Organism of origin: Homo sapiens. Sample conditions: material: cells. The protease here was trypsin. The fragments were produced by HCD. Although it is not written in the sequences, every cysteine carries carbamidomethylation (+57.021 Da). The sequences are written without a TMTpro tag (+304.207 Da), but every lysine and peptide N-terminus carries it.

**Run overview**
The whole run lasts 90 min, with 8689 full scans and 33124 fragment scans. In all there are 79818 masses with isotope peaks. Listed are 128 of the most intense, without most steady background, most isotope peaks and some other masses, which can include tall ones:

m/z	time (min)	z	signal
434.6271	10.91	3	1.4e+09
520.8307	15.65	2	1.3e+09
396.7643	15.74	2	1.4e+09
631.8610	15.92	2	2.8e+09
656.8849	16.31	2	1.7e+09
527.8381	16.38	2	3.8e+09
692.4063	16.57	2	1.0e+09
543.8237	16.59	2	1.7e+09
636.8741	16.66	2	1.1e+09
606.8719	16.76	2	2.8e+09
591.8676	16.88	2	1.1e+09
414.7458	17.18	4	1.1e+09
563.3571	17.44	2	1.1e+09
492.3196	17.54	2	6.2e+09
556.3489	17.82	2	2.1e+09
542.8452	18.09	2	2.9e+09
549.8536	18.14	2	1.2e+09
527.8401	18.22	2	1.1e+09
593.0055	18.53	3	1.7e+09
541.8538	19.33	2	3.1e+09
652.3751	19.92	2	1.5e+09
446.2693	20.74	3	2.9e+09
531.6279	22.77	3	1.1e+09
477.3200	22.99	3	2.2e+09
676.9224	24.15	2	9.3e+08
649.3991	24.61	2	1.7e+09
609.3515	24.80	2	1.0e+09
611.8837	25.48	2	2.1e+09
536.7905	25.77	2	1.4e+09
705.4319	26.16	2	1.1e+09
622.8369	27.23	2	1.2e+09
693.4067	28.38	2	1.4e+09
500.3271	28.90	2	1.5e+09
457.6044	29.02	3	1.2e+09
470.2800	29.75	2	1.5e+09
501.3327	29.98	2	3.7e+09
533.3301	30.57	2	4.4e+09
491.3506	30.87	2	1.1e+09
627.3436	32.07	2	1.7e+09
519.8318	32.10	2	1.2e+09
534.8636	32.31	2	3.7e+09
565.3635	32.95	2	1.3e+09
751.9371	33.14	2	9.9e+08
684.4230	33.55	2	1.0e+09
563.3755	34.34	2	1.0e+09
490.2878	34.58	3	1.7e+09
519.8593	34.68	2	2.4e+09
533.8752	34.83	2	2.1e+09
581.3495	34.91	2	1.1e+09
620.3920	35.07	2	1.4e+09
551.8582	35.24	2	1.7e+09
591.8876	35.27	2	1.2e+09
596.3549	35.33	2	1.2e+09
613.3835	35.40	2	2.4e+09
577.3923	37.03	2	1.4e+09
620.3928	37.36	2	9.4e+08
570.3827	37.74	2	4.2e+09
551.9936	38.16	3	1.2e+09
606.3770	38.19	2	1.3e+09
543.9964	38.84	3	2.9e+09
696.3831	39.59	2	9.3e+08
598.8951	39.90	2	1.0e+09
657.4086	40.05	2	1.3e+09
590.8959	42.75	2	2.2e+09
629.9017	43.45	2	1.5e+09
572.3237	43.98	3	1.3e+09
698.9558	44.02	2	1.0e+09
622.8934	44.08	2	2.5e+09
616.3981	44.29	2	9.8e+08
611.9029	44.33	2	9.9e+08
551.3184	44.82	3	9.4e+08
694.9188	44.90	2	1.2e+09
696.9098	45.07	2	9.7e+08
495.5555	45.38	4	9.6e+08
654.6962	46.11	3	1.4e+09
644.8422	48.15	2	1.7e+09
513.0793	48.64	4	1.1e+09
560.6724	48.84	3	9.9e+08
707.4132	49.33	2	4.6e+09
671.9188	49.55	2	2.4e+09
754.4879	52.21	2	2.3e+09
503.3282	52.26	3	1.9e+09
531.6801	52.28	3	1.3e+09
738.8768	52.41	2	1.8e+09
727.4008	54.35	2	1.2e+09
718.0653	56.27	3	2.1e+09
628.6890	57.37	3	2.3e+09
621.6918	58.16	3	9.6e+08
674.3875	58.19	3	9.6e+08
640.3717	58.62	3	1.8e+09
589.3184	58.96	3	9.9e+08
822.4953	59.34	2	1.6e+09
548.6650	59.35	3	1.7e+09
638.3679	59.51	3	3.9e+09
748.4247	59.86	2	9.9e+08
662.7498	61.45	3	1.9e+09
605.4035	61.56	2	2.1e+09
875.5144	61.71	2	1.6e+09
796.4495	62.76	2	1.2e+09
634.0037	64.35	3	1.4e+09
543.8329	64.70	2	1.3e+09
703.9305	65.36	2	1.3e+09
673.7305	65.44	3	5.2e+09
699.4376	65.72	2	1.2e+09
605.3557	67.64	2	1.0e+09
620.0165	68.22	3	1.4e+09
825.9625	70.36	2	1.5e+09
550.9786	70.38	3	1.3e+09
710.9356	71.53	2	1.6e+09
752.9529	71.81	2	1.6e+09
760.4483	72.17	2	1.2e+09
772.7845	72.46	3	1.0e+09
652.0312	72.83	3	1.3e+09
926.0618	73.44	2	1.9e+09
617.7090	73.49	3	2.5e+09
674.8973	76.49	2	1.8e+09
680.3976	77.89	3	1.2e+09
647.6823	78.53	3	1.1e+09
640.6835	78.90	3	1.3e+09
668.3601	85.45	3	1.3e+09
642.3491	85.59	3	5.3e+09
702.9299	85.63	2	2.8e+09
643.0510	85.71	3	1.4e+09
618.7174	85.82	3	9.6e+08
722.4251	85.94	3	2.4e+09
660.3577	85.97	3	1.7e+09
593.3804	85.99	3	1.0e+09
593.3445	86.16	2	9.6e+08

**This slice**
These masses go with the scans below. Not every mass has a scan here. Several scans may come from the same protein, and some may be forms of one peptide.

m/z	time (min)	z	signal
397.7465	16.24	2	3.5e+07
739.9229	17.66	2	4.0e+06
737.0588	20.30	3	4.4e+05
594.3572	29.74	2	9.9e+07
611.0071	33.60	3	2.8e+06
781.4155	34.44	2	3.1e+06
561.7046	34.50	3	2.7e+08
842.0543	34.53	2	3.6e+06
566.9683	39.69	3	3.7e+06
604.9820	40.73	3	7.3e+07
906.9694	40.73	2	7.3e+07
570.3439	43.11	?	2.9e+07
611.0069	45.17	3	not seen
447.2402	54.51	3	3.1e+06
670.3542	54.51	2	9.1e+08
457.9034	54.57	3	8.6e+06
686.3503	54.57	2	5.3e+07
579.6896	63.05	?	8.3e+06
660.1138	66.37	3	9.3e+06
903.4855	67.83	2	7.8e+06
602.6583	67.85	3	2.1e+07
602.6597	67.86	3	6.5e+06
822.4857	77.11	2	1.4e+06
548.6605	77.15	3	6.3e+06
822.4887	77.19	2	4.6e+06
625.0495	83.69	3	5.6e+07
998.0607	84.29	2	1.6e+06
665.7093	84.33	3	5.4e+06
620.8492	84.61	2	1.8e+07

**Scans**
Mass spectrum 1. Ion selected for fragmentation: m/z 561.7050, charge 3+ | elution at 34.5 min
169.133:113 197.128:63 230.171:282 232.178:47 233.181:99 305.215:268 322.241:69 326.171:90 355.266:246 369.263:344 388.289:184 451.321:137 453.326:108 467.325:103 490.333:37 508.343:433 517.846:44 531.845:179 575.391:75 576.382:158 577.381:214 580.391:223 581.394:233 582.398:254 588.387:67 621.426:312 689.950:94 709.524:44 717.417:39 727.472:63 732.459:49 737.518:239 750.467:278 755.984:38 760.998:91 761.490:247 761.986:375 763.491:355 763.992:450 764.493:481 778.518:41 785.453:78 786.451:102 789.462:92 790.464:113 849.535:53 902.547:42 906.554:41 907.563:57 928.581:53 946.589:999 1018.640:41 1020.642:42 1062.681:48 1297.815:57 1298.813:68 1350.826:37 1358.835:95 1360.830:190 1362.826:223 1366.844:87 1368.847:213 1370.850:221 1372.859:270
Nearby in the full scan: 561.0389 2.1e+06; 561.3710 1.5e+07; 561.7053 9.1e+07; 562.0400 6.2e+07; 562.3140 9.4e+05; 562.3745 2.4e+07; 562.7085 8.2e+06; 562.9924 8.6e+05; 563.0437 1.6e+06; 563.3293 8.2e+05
Peak annotations: 451.321 [y1], 508.343 [y2], 621.426 [y3], 750.467 [y4], 849.535 [y5], 946.589 [y6], 737.518 [b1], 369.263 [b1 2+], 467.325 [b3 2+], 1062.681 [b4], 531.845 [b4 2+], 588.387 [b5 2+], 490.333 [y2-H2O], 732.459 [y4-H2O], 928.581 [y6-H2O], 709.524 [a1], 326.171 [int(PVE)], 305.215 [cleaved tag]
Top candidate: KPVELGK, confident, 99%
From: Galactose mutarotase (GALM, Q96C23)

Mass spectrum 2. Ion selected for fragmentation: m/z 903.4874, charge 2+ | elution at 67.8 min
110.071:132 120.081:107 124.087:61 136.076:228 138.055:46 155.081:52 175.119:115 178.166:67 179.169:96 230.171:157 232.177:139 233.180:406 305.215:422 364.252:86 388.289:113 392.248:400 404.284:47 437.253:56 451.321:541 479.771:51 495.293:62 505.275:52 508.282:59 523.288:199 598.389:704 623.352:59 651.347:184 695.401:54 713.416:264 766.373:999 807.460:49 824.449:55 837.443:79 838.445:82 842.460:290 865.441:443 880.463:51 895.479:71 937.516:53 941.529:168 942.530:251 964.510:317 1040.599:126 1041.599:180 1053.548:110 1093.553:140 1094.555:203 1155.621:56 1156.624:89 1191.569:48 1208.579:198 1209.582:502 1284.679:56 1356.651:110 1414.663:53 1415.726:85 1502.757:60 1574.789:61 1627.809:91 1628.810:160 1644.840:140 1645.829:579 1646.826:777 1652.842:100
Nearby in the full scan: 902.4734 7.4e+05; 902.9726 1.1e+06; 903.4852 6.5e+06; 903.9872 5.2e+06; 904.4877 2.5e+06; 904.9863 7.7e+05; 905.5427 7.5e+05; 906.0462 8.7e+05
Peak annotations: 451.321 [y1], 598.389 [y2], 713.416 [y3], 842.460 [y4], 941.529 [y5], 1040.599 [y6], 1155.621 [y7], 392.248 [b1], 523.288 [b2], 651.347 [b3], 766.373 [b4], 865.441 [b5], 964.510 [b6], 1093.553 [b7], 1208.579 [b8], 695.401 [y3-H2O], 824.449 [y4-H2O], 505.275 [b2-H2O], 364.252 [a1], 495.293 [a2], 623.352 [a3], 837.443 [a5], 120.081 [imm. F], 305.215 [cleaved tag], 838.445 [a5 13C]
Top candidate: SMQDVVEDFK, confident, 99%
From: Keratin, type II cytoskeletal 7 (KRT7, P08729) (or a close relative)

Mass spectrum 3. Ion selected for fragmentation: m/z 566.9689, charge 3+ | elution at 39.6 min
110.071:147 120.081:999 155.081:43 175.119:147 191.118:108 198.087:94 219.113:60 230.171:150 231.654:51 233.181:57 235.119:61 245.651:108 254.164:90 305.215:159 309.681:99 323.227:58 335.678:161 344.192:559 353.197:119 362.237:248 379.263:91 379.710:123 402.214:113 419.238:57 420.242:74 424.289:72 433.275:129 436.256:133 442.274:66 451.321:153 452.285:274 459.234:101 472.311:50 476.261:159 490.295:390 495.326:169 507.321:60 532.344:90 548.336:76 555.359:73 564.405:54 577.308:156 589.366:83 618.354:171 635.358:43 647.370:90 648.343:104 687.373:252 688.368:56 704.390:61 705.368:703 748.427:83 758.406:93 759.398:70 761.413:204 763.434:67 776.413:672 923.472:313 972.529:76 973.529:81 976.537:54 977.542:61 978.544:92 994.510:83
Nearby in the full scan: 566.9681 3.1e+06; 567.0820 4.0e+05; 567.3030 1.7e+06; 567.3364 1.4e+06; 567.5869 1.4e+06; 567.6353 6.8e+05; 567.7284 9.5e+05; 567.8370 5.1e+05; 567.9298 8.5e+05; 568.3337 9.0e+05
Peak annotations: 175.119 [y1], 419.238 [y3], 476.261 [y4], 577.308 [y5], 648.343 [y6], 705.368 [y7], 362.237 [b1], 490.295 [b2], 618.354 [b3], 776.413 [b5], 923.472 [b6], 994.510 [b7], 402.214 [y3-NH3], 459.234 [y4-NH3], 687.373 [b4-H2O], 688.368 [b4-NH3], 758.406 [b5-H2O], 759.398 [b5-NH3], 748.427 [a5], 155.081 [int(GP)], 191.118 [int(AF-CO)], 219.113 [int(AF)], 120.081 [imm. F], 305.215 [cleaved tag]
Top candidate: GQQSAFAGATGPFR, confident, 99%
From: E3 ubiquitin-protein ligase RNF34 (RNF34, Q969K3)

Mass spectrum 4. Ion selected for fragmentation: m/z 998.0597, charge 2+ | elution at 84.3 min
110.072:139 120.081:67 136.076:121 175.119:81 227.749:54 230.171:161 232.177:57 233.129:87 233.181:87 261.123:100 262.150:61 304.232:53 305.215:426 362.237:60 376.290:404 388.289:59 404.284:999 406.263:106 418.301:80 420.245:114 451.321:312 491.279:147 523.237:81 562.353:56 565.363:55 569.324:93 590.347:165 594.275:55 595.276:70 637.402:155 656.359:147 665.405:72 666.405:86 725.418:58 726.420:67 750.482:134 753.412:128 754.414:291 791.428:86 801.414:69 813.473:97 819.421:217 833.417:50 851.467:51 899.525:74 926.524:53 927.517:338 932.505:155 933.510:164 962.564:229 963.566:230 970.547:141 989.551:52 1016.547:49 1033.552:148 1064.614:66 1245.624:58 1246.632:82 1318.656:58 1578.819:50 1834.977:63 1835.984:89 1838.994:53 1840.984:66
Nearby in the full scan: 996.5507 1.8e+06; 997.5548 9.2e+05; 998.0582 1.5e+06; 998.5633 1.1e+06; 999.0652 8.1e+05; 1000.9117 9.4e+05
Peak annotations: 451.321 [y1], 637.402 [y2], 750.482 [y3], 962.564 [y5], 406.263 [b1], 569.324 [b2], 656.359 [b3], 819.421 [b4], 932.505 [b5], 1033.552 [b6], 1245.624 [b8], 801.414 [b4-H2O], 791.428 [a4], 989.551 [p-NH3 2+], 136.076 [imm. Y], 305.215 [cleaved tag], 933.510 [b5 13C], 963.566 [y5 13C], 1246.632 [b8 13C]
Top candidate: TYSYLTPDLWK, confident, 99%
From: Small ribosomal subunit protein uS5 (RPS2, P15880)

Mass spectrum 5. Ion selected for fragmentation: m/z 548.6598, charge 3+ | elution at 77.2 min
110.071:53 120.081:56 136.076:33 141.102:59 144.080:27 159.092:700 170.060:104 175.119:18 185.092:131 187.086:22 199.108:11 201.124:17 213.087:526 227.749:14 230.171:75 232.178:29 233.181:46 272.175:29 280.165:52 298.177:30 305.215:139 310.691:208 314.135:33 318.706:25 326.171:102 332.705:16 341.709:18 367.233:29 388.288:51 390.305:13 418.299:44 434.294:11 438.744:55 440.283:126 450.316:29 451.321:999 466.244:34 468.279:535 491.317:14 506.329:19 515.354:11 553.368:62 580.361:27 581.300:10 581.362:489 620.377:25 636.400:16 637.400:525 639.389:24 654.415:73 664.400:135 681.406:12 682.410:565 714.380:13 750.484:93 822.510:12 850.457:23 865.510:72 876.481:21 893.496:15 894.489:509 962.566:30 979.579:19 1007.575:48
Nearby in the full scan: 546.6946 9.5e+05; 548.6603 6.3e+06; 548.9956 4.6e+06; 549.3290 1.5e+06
Relative to scan 4, the neutral mass is about 351.15 Da lighter. Recurring here: scan 4's y1, y2, y3 and y5. Moved by the same mass: scan 4's b4 to 468.279 (b1 here), b5 to 581.362 (b2 here), b6 to 682.410 (b3 here), b8 to 894.489 (b5 here).
Peak annotations: 451.321 [y1], 637.400 [y2], 750.484 [y3], 865.510 [y4], 962.566 [y5], 468.279 [b1], 581.362 [b2], 682.410 [b3], 894.489 [b5], 1007.575 [b6], 434.294 [y1-NH3], 620.377 [y2-NH3], 310.691 [y2-NH3 2+], 367.233 [y3-NH3 2+], 664.400 [b3-H2O], 876.481 [b5-H2O], 440.283 [a1], 553.368 [a2], 654.415 [a3], 979.579 [a6], 185.092 [int(PD-CO)], 199.108 [int(TP)], 213.087 [int(PD)], 314.135 [int(TPD)], 326.171 [int(PDL)], 136.076 [imm. Y], 159.092 [imm. W], 305.215 [cleaved tag]
Top candidate: YLTPDLWK, confident, 99%
From: Small ribosomal subunit protein uS5 (RPS2, P15880)

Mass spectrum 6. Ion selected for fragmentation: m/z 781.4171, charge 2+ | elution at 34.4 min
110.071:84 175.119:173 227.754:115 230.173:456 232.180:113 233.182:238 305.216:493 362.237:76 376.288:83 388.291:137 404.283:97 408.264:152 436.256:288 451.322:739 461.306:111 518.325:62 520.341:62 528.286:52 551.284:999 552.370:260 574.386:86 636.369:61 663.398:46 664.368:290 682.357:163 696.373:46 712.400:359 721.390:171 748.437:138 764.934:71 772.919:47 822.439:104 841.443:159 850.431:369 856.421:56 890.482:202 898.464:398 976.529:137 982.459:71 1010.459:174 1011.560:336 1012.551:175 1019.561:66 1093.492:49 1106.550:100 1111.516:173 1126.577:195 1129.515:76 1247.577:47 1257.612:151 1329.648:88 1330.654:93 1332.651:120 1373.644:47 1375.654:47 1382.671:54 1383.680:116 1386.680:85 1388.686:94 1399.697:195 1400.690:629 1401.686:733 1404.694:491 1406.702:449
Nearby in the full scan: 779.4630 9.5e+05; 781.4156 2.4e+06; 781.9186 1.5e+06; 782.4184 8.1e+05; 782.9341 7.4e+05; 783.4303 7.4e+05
Peak annotations: 451.322 [y1], 552.370 [y2], 712.400 [y3], 841.443 [y4], 898.464 [y5], 1126.577 [y7], 436.256 [b1], 551.284 [b2], 664.368 [b3], 721.390 [b4], 850.431 [b5], 1010.459 [b6], 1111.516 [b7], 1093.492 [b7-H2O], 408.264 [a1], 636.369 [a3], 822.439 [a5], 305.216 [cleaved tag]
Top candidate: MDLGECTK, confident, 99%
From: Putative RNA-binding protein Luc7-like 1 (LUC7L, Q9NQ29)

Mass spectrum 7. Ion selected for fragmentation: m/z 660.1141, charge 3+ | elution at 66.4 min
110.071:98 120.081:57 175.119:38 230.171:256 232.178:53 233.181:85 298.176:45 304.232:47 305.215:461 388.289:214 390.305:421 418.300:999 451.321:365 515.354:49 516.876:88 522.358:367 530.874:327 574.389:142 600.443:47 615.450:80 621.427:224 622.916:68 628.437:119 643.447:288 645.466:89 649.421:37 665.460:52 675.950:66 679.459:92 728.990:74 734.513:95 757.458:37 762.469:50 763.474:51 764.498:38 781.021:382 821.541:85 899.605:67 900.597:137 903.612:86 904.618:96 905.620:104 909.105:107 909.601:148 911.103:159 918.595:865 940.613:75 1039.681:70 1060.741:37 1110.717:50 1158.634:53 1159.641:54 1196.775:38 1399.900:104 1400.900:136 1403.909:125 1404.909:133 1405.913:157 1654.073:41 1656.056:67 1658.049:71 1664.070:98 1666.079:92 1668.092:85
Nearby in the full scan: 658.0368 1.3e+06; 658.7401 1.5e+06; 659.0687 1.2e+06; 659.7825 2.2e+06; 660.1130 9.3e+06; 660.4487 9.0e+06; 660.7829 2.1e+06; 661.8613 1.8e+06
Peak annotations: 451.321 [y1], 522.358 [y2], 621.427 [y3], 734.513 [y4], 821.541 [y5], 918.595 [y6], 675.950 [y7 2+], 781.021 [y9 2+], 418.300 [b1], 515.354 [b2], 628.437 [b3], 1060.741 [b4], 530.874 [b4 2+], 622.916 [b6 2+], 679.459 [b7 2+], 728.990 [b8 2+], 390.305 [a1], 600.443 [a3], 298.176 [int(PSL)], 643.447 [int(PLK)], 940.613 [int(PLKPSL)], 305.215 [cleaved tag]
Top candidate: LPLKPSLVAK, confident, 99%
From: Phosphatidylinositol 4-phosphate 3-kinase C2 domain-containing subunit alpha (PIK3C2A, O00443)

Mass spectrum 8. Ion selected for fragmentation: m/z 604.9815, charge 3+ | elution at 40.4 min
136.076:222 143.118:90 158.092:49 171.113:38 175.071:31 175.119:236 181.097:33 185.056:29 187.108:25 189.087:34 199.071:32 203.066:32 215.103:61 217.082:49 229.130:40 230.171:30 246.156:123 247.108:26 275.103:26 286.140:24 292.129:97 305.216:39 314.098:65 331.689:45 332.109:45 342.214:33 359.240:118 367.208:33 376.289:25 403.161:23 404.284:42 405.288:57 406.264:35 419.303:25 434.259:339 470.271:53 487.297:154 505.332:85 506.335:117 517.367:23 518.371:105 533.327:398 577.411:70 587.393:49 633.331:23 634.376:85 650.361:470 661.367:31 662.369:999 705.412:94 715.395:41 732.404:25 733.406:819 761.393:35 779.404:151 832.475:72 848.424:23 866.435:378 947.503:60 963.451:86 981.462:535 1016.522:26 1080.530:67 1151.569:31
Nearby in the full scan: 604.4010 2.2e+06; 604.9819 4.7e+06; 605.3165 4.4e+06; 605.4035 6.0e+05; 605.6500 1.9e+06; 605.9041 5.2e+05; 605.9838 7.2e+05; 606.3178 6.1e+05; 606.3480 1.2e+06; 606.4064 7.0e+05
Peak annotations: 175.119 [y1], 246.156 [y2], 359.240 [y3], 487.297 [y4], 650.361 [y5], 779.404 [y6], 866.435 [y7], 981.462 [y8], 1080.530 [y9], 1151.569 [y10], 434.259 [b1], 533.327 [b2], 662.369 [b3], 733.406 [b4], 832.475 [b5], 947.503 [b6], 158.092 [y1-NH3], 229.130 [y2-NH3], 342.214 [y3-NH3], 470.271 [y4-NH3], 633.331 [y5-NH3], 761.393 [y6-H2O], 848.424 [y7-H2O], 963.451 [y8-H2O], 715.395 [b4-H2O], 1016.522 [b7-H2O], 406.264 [a1], 505.332 [a2], 634.376 [a3], 705.412 [a4], 143.118 [int(AV-CO)], 171.113 [int(AV)], 175.071 [int(DS-CO)], 185.056 [int(DS-H2O)], 187.108 [int(VD-CO)], 189.087 [int(SE-CO)], 199.071 [int(SE-H2O)], 203.066 [int(DS)], 215.103 [int(VD)], 217.082 [int(SE)], 286.140 [int(AVD)], 292.129 [int(YQ)], 314.098 [int(DSE-H2O)], 332.109 [int(DSE)], 136.076 [imm. Y], 305.216 [cleaved tag]
Top candidate: EVEAVDSEYQLAR, confident, 99%
From: Nardilysin (NRDC, O43847)

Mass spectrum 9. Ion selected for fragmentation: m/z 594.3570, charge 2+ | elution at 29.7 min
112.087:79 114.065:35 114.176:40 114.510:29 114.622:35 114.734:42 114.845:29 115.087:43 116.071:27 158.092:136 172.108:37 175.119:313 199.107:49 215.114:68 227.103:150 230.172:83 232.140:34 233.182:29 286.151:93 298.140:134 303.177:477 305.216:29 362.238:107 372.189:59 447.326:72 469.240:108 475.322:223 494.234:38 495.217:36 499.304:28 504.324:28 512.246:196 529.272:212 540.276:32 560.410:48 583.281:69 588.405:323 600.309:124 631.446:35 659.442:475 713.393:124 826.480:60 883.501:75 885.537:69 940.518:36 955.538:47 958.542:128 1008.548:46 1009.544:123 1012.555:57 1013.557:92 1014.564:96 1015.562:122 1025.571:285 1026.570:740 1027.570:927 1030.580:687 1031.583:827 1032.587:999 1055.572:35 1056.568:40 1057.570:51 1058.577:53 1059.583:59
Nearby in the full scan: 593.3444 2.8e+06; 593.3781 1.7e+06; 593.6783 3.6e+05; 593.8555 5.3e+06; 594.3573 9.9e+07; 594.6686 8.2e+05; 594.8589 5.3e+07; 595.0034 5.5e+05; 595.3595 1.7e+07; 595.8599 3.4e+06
Peak annotations: 175.119 [y1], 232.140 [y2], 303.177 [y3], 529.272 [y5], 600.309 [y6], 713.393 [y7], 826.480 [y8], 362.238 [b1], 475.322 [b2], 588.405 [b3], 659.442 [b4], 885.537 [b6], 158.092 [y1-NH3], 215.114 [y2-NH3], 286.151 [y3-NH3], 512.246 [y5-NH3], 583.281 [y6-NH3], 447.326 [a2], 560.410 [a3], 631.446 [a4], 298.140 [int(APE)], 112.087 [imm. R-NH3], 305.216 [cleaved tag]
Top candidate: GLLAPEAGR, confident, 99%
From: Protein bicaudal D homolog 2 (BICD2, Q8TD16)

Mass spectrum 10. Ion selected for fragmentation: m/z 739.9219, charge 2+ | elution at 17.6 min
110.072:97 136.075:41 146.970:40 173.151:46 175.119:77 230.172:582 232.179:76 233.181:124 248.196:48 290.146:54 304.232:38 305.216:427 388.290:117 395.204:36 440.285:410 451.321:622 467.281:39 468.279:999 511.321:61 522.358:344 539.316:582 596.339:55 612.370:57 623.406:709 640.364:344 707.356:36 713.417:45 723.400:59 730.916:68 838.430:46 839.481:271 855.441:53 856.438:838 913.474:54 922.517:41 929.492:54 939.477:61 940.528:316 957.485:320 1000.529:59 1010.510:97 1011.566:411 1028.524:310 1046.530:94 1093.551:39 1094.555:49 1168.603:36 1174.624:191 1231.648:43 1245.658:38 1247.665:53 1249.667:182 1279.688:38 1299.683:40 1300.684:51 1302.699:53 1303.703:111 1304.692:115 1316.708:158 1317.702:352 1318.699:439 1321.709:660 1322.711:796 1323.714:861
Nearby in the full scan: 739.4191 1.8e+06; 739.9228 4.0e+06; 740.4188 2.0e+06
Peak annotations: 451.321 [y1], 522.358 [y2], 623.406 [y3], 839.481 [y5], 940.528 [y6], 1011.566 [y7], 468.279 [b1], 539.316 [b2], 640.364 [b3], 856.438 [b5], 957.485 [b6], 1028.524 [b7], 922.517 [y6-H2O], 723.400 [b4-H2O], 838.430 [b5-H2O], 939.477 [b6-H2O], 1010.510 [b7-H2O], 440.285 [a1], 511.321 [a2], 612.370 [a3], 929.492 [a6], 1000.529 [a7], 730.916 [p-H2O 2+], 136.075 [imm. Y], 305.216 [cleaved tag]
Top candidate: YATTDTAK, confident, 99%
From: CWF19-like protein 2 (CWF19L2, Q2TBE0)

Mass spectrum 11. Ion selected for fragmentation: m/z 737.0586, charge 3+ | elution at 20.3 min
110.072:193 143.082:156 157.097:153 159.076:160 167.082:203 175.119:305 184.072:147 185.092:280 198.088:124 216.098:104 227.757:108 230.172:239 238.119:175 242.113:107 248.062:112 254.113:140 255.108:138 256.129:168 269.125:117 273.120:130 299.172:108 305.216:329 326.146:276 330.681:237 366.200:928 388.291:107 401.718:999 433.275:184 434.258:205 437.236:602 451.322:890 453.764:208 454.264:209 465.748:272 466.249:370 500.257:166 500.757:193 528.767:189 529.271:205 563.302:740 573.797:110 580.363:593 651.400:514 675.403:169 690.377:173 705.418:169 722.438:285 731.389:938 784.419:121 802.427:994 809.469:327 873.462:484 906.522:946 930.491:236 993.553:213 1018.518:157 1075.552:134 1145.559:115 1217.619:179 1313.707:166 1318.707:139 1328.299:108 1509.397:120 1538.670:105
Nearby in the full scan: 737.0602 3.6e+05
Peak annotations: 451.322 [y1], 580.363 [y2], 651.400 [y3], 722.438 [y4], 809.469 [y5], 906.522 [y6], 453.764 [y6 2+], 993.553 [y7], 434.258 [b1], 563.302 [b2], 731.389 [b4], 802.427 [b5], 873.462 [b6], 930.491 [b7], 705.418 [y4-NH3], 784.419 [b5-H2O], 143.082 [int(AA)], 157.097 [int(SP-CO)], 159.076 [int(AS)], 167.082 [int(SP-H2O)], 185.092 [int(SP)], 198.088 [int(AGS-H2O)], 216.098 [int(AGS)], 238.119 [int(ASP-H2O)], 256.129 [int(ASP)], 273.120 [int(AGSG)], 305.216 [cleaved tag], 454.264 [y6 2+ 13C]
Top candidate: EEPAAAGSGAASPSAAEK, confident, 99%
From: Myristoylated alanine-rich C-kinase substrate (MARCKS, P29966)

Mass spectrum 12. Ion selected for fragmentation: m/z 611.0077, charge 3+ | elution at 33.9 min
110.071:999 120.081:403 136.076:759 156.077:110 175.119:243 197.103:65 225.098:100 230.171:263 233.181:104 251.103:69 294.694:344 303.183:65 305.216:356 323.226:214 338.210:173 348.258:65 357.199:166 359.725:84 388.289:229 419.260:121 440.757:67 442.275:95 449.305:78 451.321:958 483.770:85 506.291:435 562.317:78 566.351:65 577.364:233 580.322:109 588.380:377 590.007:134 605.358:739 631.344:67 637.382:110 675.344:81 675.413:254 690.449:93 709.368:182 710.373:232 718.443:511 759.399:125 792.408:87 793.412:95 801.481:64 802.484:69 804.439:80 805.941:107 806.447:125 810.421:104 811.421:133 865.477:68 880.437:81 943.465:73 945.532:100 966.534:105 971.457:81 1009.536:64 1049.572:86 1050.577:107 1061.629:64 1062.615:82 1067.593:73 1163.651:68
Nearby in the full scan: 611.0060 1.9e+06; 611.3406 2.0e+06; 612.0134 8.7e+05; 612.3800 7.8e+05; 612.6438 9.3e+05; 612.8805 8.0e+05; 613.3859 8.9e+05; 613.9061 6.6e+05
Peak annotations: 451.321 [y1], 588.380 [y2], 294.694 [y2 2+], 675.413 [y3], 338.210 [y3 2+], 966.534 [y6], 483.770 [y6 2+], 419.260 [b1], 506.291 [b2], 605.358 [b3], 718.443 [b4], 865.477 [b5], 1009.536 [b7], 1049.572 [y7-CH4SO], 801.481 [b5-CH4SO], 945.532 [b7-CH4SO], 577.364 [a3], 690.449 [a4], 197.103 [int(SH-CO)], 225.098 [int(SH)], 110.071 [imm. H], 120.081 [imm. F], 305.216 [cleaved tag], 1050.577 [y7-CH4SO 13C]
Top candidate: NSVLM[Oxidation]SGFSHK, confident, 99%
From: AMP deaminase 2 (AMPD2, Q01433)

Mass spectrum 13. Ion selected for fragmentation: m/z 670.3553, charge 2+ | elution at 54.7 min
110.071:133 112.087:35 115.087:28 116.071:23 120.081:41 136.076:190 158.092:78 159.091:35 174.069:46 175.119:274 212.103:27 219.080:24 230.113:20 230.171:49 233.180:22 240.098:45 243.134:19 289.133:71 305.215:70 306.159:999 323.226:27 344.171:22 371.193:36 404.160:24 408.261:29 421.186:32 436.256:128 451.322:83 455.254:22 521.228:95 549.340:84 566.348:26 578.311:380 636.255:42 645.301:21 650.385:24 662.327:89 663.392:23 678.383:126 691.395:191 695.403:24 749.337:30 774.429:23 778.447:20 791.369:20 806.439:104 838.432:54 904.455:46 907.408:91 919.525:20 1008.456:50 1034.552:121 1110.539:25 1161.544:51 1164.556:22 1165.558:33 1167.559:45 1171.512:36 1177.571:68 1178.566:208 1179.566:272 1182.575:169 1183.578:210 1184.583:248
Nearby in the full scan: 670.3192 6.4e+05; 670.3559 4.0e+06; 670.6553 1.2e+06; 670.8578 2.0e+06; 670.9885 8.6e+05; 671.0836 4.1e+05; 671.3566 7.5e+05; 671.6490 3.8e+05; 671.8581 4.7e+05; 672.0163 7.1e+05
Peak annotations: 175.119 [y1], 306.159 [y2], 421.186 [y3], 662.327 [y5], 791.369 [y6], 904.455 [y7], 436.256 [b1], 549.340 [b2], 678.383 [b3], 806.439 [b4], 919.525 [b5], 1034.552 [b6], 158.092 [y1-NH3], 289.133 [y2-NH3], 404.160 [y3-NH3], 645.301 [y5-NH3], 408.261 [a1], 650.385 [a3], 778.447 [a4], 243.134 [int(LE)], 371.193 [int(LEQ)], 112.087 [imm. R-NH3], 305.215 [cleaved tag]
Top candidate: MLEQLDMR, confident, 99%
From: Spliceosome RNA helicase DDX39B (DDX39B, Q13838) (or a close relative)

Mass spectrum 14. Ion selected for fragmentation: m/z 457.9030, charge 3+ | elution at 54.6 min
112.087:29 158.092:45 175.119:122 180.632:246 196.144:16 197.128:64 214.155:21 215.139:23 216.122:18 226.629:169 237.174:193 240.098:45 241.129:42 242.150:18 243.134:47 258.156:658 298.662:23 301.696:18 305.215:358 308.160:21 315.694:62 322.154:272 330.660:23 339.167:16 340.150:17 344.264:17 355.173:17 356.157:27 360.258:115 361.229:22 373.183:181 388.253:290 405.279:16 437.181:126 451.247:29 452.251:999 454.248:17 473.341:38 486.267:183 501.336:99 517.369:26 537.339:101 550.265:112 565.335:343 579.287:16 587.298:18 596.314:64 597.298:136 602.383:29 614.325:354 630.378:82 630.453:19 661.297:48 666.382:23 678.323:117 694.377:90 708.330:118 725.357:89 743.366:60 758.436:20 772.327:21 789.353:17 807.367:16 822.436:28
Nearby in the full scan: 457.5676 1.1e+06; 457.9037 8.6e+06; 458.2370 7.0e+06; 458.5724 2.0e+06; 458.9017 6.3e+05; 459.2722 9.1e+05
Peak annotations: 175.119 [y1], 322.154 [y2], 437.181 [y3], 550.265 [y4], 678.323 [y5], 807.367 [y6], 452.251 [b1], 565.335 [b2], 694.377 [b3], 822.436 [b4], 158.092 [y1-NH3], 258.156 [y2-CH4SO], 373.183 [y3-CH4SO], 486.267 [y4-CH4SO], 614.325 [y5-CH4SO], 661.297 [y5-NH3], 330.660 [y5-H2O 2+], 743.366 [y6-CH4SO], 789.353 [y6-H2O], 501.336 [b2-CH4SO], 630.378 [b3-CH4SO], 758.436 [b4-CH4SO], 537.339 [a2], 666.382 [a3], 112.087 [imm. R-NH3], 305.215 [cleaved tag]
Top candidate: M[Oxidation]LEQLDM[Oxidation]R, confident, 99%
From: Spliceosome RNA helicase DDX39B (DDX39B, Q13838) (or a close relative)

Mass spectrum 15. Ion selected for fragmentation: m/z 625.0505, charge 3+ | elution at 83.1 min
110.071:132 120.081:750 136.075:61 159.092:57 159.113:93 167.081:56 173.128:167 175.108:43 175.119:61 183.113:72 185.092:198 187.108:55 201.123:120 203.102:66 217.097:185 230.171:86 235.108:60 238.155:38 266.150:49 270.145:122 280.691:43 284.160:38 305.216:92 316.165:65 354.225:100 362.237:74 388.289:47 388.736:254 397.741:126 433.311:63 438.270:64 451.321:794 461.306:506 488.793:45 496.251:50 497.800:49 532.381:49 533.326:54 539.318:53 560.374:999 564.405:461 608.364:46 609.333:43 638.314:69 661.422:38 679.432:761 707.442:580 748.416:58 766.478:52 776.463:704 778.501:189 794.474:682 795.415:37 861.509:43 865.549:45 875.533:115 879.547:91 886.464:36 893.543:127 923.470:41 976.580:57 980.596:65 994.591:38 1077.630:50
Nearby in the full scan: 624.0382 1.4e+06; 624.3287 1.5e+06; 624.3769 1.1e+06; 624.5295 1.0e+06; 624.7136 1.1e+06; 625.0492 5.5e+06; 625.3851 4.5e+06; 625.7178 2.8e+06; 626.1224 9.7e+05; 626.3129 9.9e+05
Peak annotations: 451.321 [y1], 564.405 [y2], 679.432 [y3], 778.501 [y4], 879.547 [y5], 980.596 [y6], 362.237 [b1], 461.306 [b2], 560.374 [b3], 707.442 [b4], 794.474 [b5], 893.543 [b6], 994.591 [b7], 661.422 [y3-H2O], 776.463 [b5-H2O], 875.533 [b6-H2O], 976.580 [b7-H2O], 1077.630 [b8-H2O], 433.311 [a2], 532.381 [a3], 766.478 [a5], 865.549 [a6], 159.113 [int(SV-CO)], 173.128 [int(VT-CO)], 175.108 [int(TT-CO)], 183.113 [int(VT-H2O)], 185.092 [int(TT-H2O)], 187.108 [int(SV)], 201.123 [int(VT)], 203.102 [int(TT)], 217.097 [int(FS-H2O)], 235.108 [int(FS)], 120.081 [imm. F], 305.216 [cleaved tag]
Top candidate: GVVFSVTTVDLK, confident, 99%
From: Chloride intracellular channel protein 4 (CLIC4, Q9Y696)

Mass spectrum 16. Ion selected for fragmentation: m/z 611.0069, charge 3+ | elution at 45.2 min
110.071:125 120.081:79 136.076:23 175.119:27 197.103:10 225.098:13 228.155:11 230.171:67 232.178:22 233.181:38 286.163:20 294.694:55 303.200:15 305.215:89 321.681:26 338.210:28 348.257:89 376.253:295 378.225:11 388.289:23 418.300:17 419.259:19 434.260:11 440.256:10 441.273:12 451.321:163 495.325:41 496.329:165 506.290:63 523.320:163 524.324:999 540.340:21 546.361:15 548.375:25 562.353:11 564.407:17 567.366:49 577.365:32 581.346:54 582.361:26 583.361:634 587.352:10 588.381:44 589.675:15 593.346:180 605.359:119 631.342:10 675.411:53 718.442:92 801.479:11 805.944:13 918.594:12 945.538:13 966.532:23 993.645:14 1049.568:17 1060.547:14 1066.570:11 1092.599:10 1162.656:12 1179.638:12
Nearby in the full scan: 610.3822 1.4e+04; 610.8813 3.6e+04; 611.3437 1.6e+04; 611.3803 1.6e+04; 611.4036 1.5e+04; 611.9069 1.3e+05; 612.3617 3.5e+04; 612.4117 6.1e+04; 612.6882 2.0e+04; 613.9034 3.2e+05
Same precursor as scan 12, but 11 min later. Shared peaks include scan 12's b3, b4, y1, y2, y2 2+, y3, y3 2+ and y6.
Peak annotations: 451.321 [y1], 588.381 [y2], 294.694 [y2 2+], 675.411 [y3], 338.210 [y3 2+], 440.256 [y5 2+], 966.532 [y6], 419.259 [b1], 506.290 [b2], 605.359 [b3], 718.442 [b4], 1049.568 [y7-CH4SO], 1162.656 [y8-CH4SO], 587.352 [b3-H2O], 801.479 [b5-CH4SO], 945.538 [b7-CH4SO], 1092.599 [b8-CH4SO], 1179.638 [b9-CH4SO], 577.365 [a3], 589.675 [p-CH4SO 3+], 110.071 [imm. H], 120.081 [imm. F], 305.215 [cleaved tag]
Top candidate: NSVLM[Oxidation]SGFSHK, confident, 99%
From: AMP deaminase 2 (AMPD2, Q01433)

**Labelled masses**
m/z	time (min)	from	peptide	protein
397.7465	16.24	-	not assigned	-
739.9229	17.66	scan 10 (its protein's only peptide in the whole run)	YATTDTAK	CWF19L2 (rests on one peptide)
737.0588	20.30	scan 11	EEPAAAGSGAASPSAAEK	MARCKS
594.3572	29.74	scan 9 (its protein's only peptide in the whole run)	GLLAPEAGR	BICD2 (rests on one peptide)
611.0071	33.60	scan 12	NSVLM[Oxidation]SGFSHK	AMPD2
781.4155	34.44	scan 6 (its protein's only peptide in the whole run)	MDLGECTK	LUC7L (rests on one peptide)
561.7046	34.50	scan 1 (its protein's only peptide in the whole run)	KPVELGK	GALM (rests on one peptide)
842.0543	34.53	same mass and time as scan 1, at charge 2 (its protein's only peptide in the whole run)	KPVELGK	GALM (rests on one peptide)
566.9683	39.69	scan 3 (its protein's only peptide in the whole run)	GQQSAFAGATGPFR	RNF34 (rests on one peptide)
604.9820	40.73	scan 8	EVEAVDSEYQLAR	NRDC
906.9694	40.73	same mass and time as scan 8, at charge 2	EVEAVDSEYQLAR	NRDC
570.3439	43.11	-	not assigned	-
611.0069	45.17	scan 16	NSVLM[Oxidation]SGFSHK	AMPD2
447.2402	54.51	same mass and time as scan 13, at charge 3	MLEQLDMR	DDX39B (or a close relative)
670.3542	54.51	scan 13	MLEQLDMR	DDX39B (or a close relative)
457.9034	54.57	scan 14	M[Oxidation]LEQLDM[Oxidation]R	DDX39B (or a close relative)
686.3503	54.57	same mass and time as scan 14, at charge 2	M[Oxidation]LEQLDM[Oxidation]R	DDX39B (or a close relative)
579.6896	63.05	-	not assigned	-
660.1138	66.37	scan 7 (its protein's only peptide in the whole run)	LPLKPSLVAK	PIK3C2A (rests on one peptide)
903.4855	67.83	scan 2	SMQDVVEDFK	KRT7 (or a close relative)
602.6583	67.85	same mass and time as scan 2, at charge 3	SMQDVVEDFK	KRT7 (or a close relative)
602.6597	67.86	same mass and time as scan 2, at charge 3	SMQDVVEDFK	KRT7 (or a close relative)
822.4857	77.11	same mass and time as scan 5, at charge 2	YLTPDLWK	RPS2
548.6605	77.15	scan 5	YLTPDLWK	RPS2
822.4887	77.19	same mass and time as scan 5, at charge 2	YLTPDLWK	RPS2
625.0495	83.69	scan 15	GVVFSVTTVDLK	CLIC4
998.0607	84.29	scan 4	TYSYLTPDLWK	RPS2
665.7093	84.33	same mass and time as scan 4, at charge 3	TYSYLTPDLWK	RPS2
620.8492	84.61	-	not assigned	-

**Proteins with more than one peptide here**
- Scans 4 and 5: 2 peptides of Small ribosomal subunit protein uS5 (RPS2, P15880). These scans cover residues 247-257 of its 293 residues.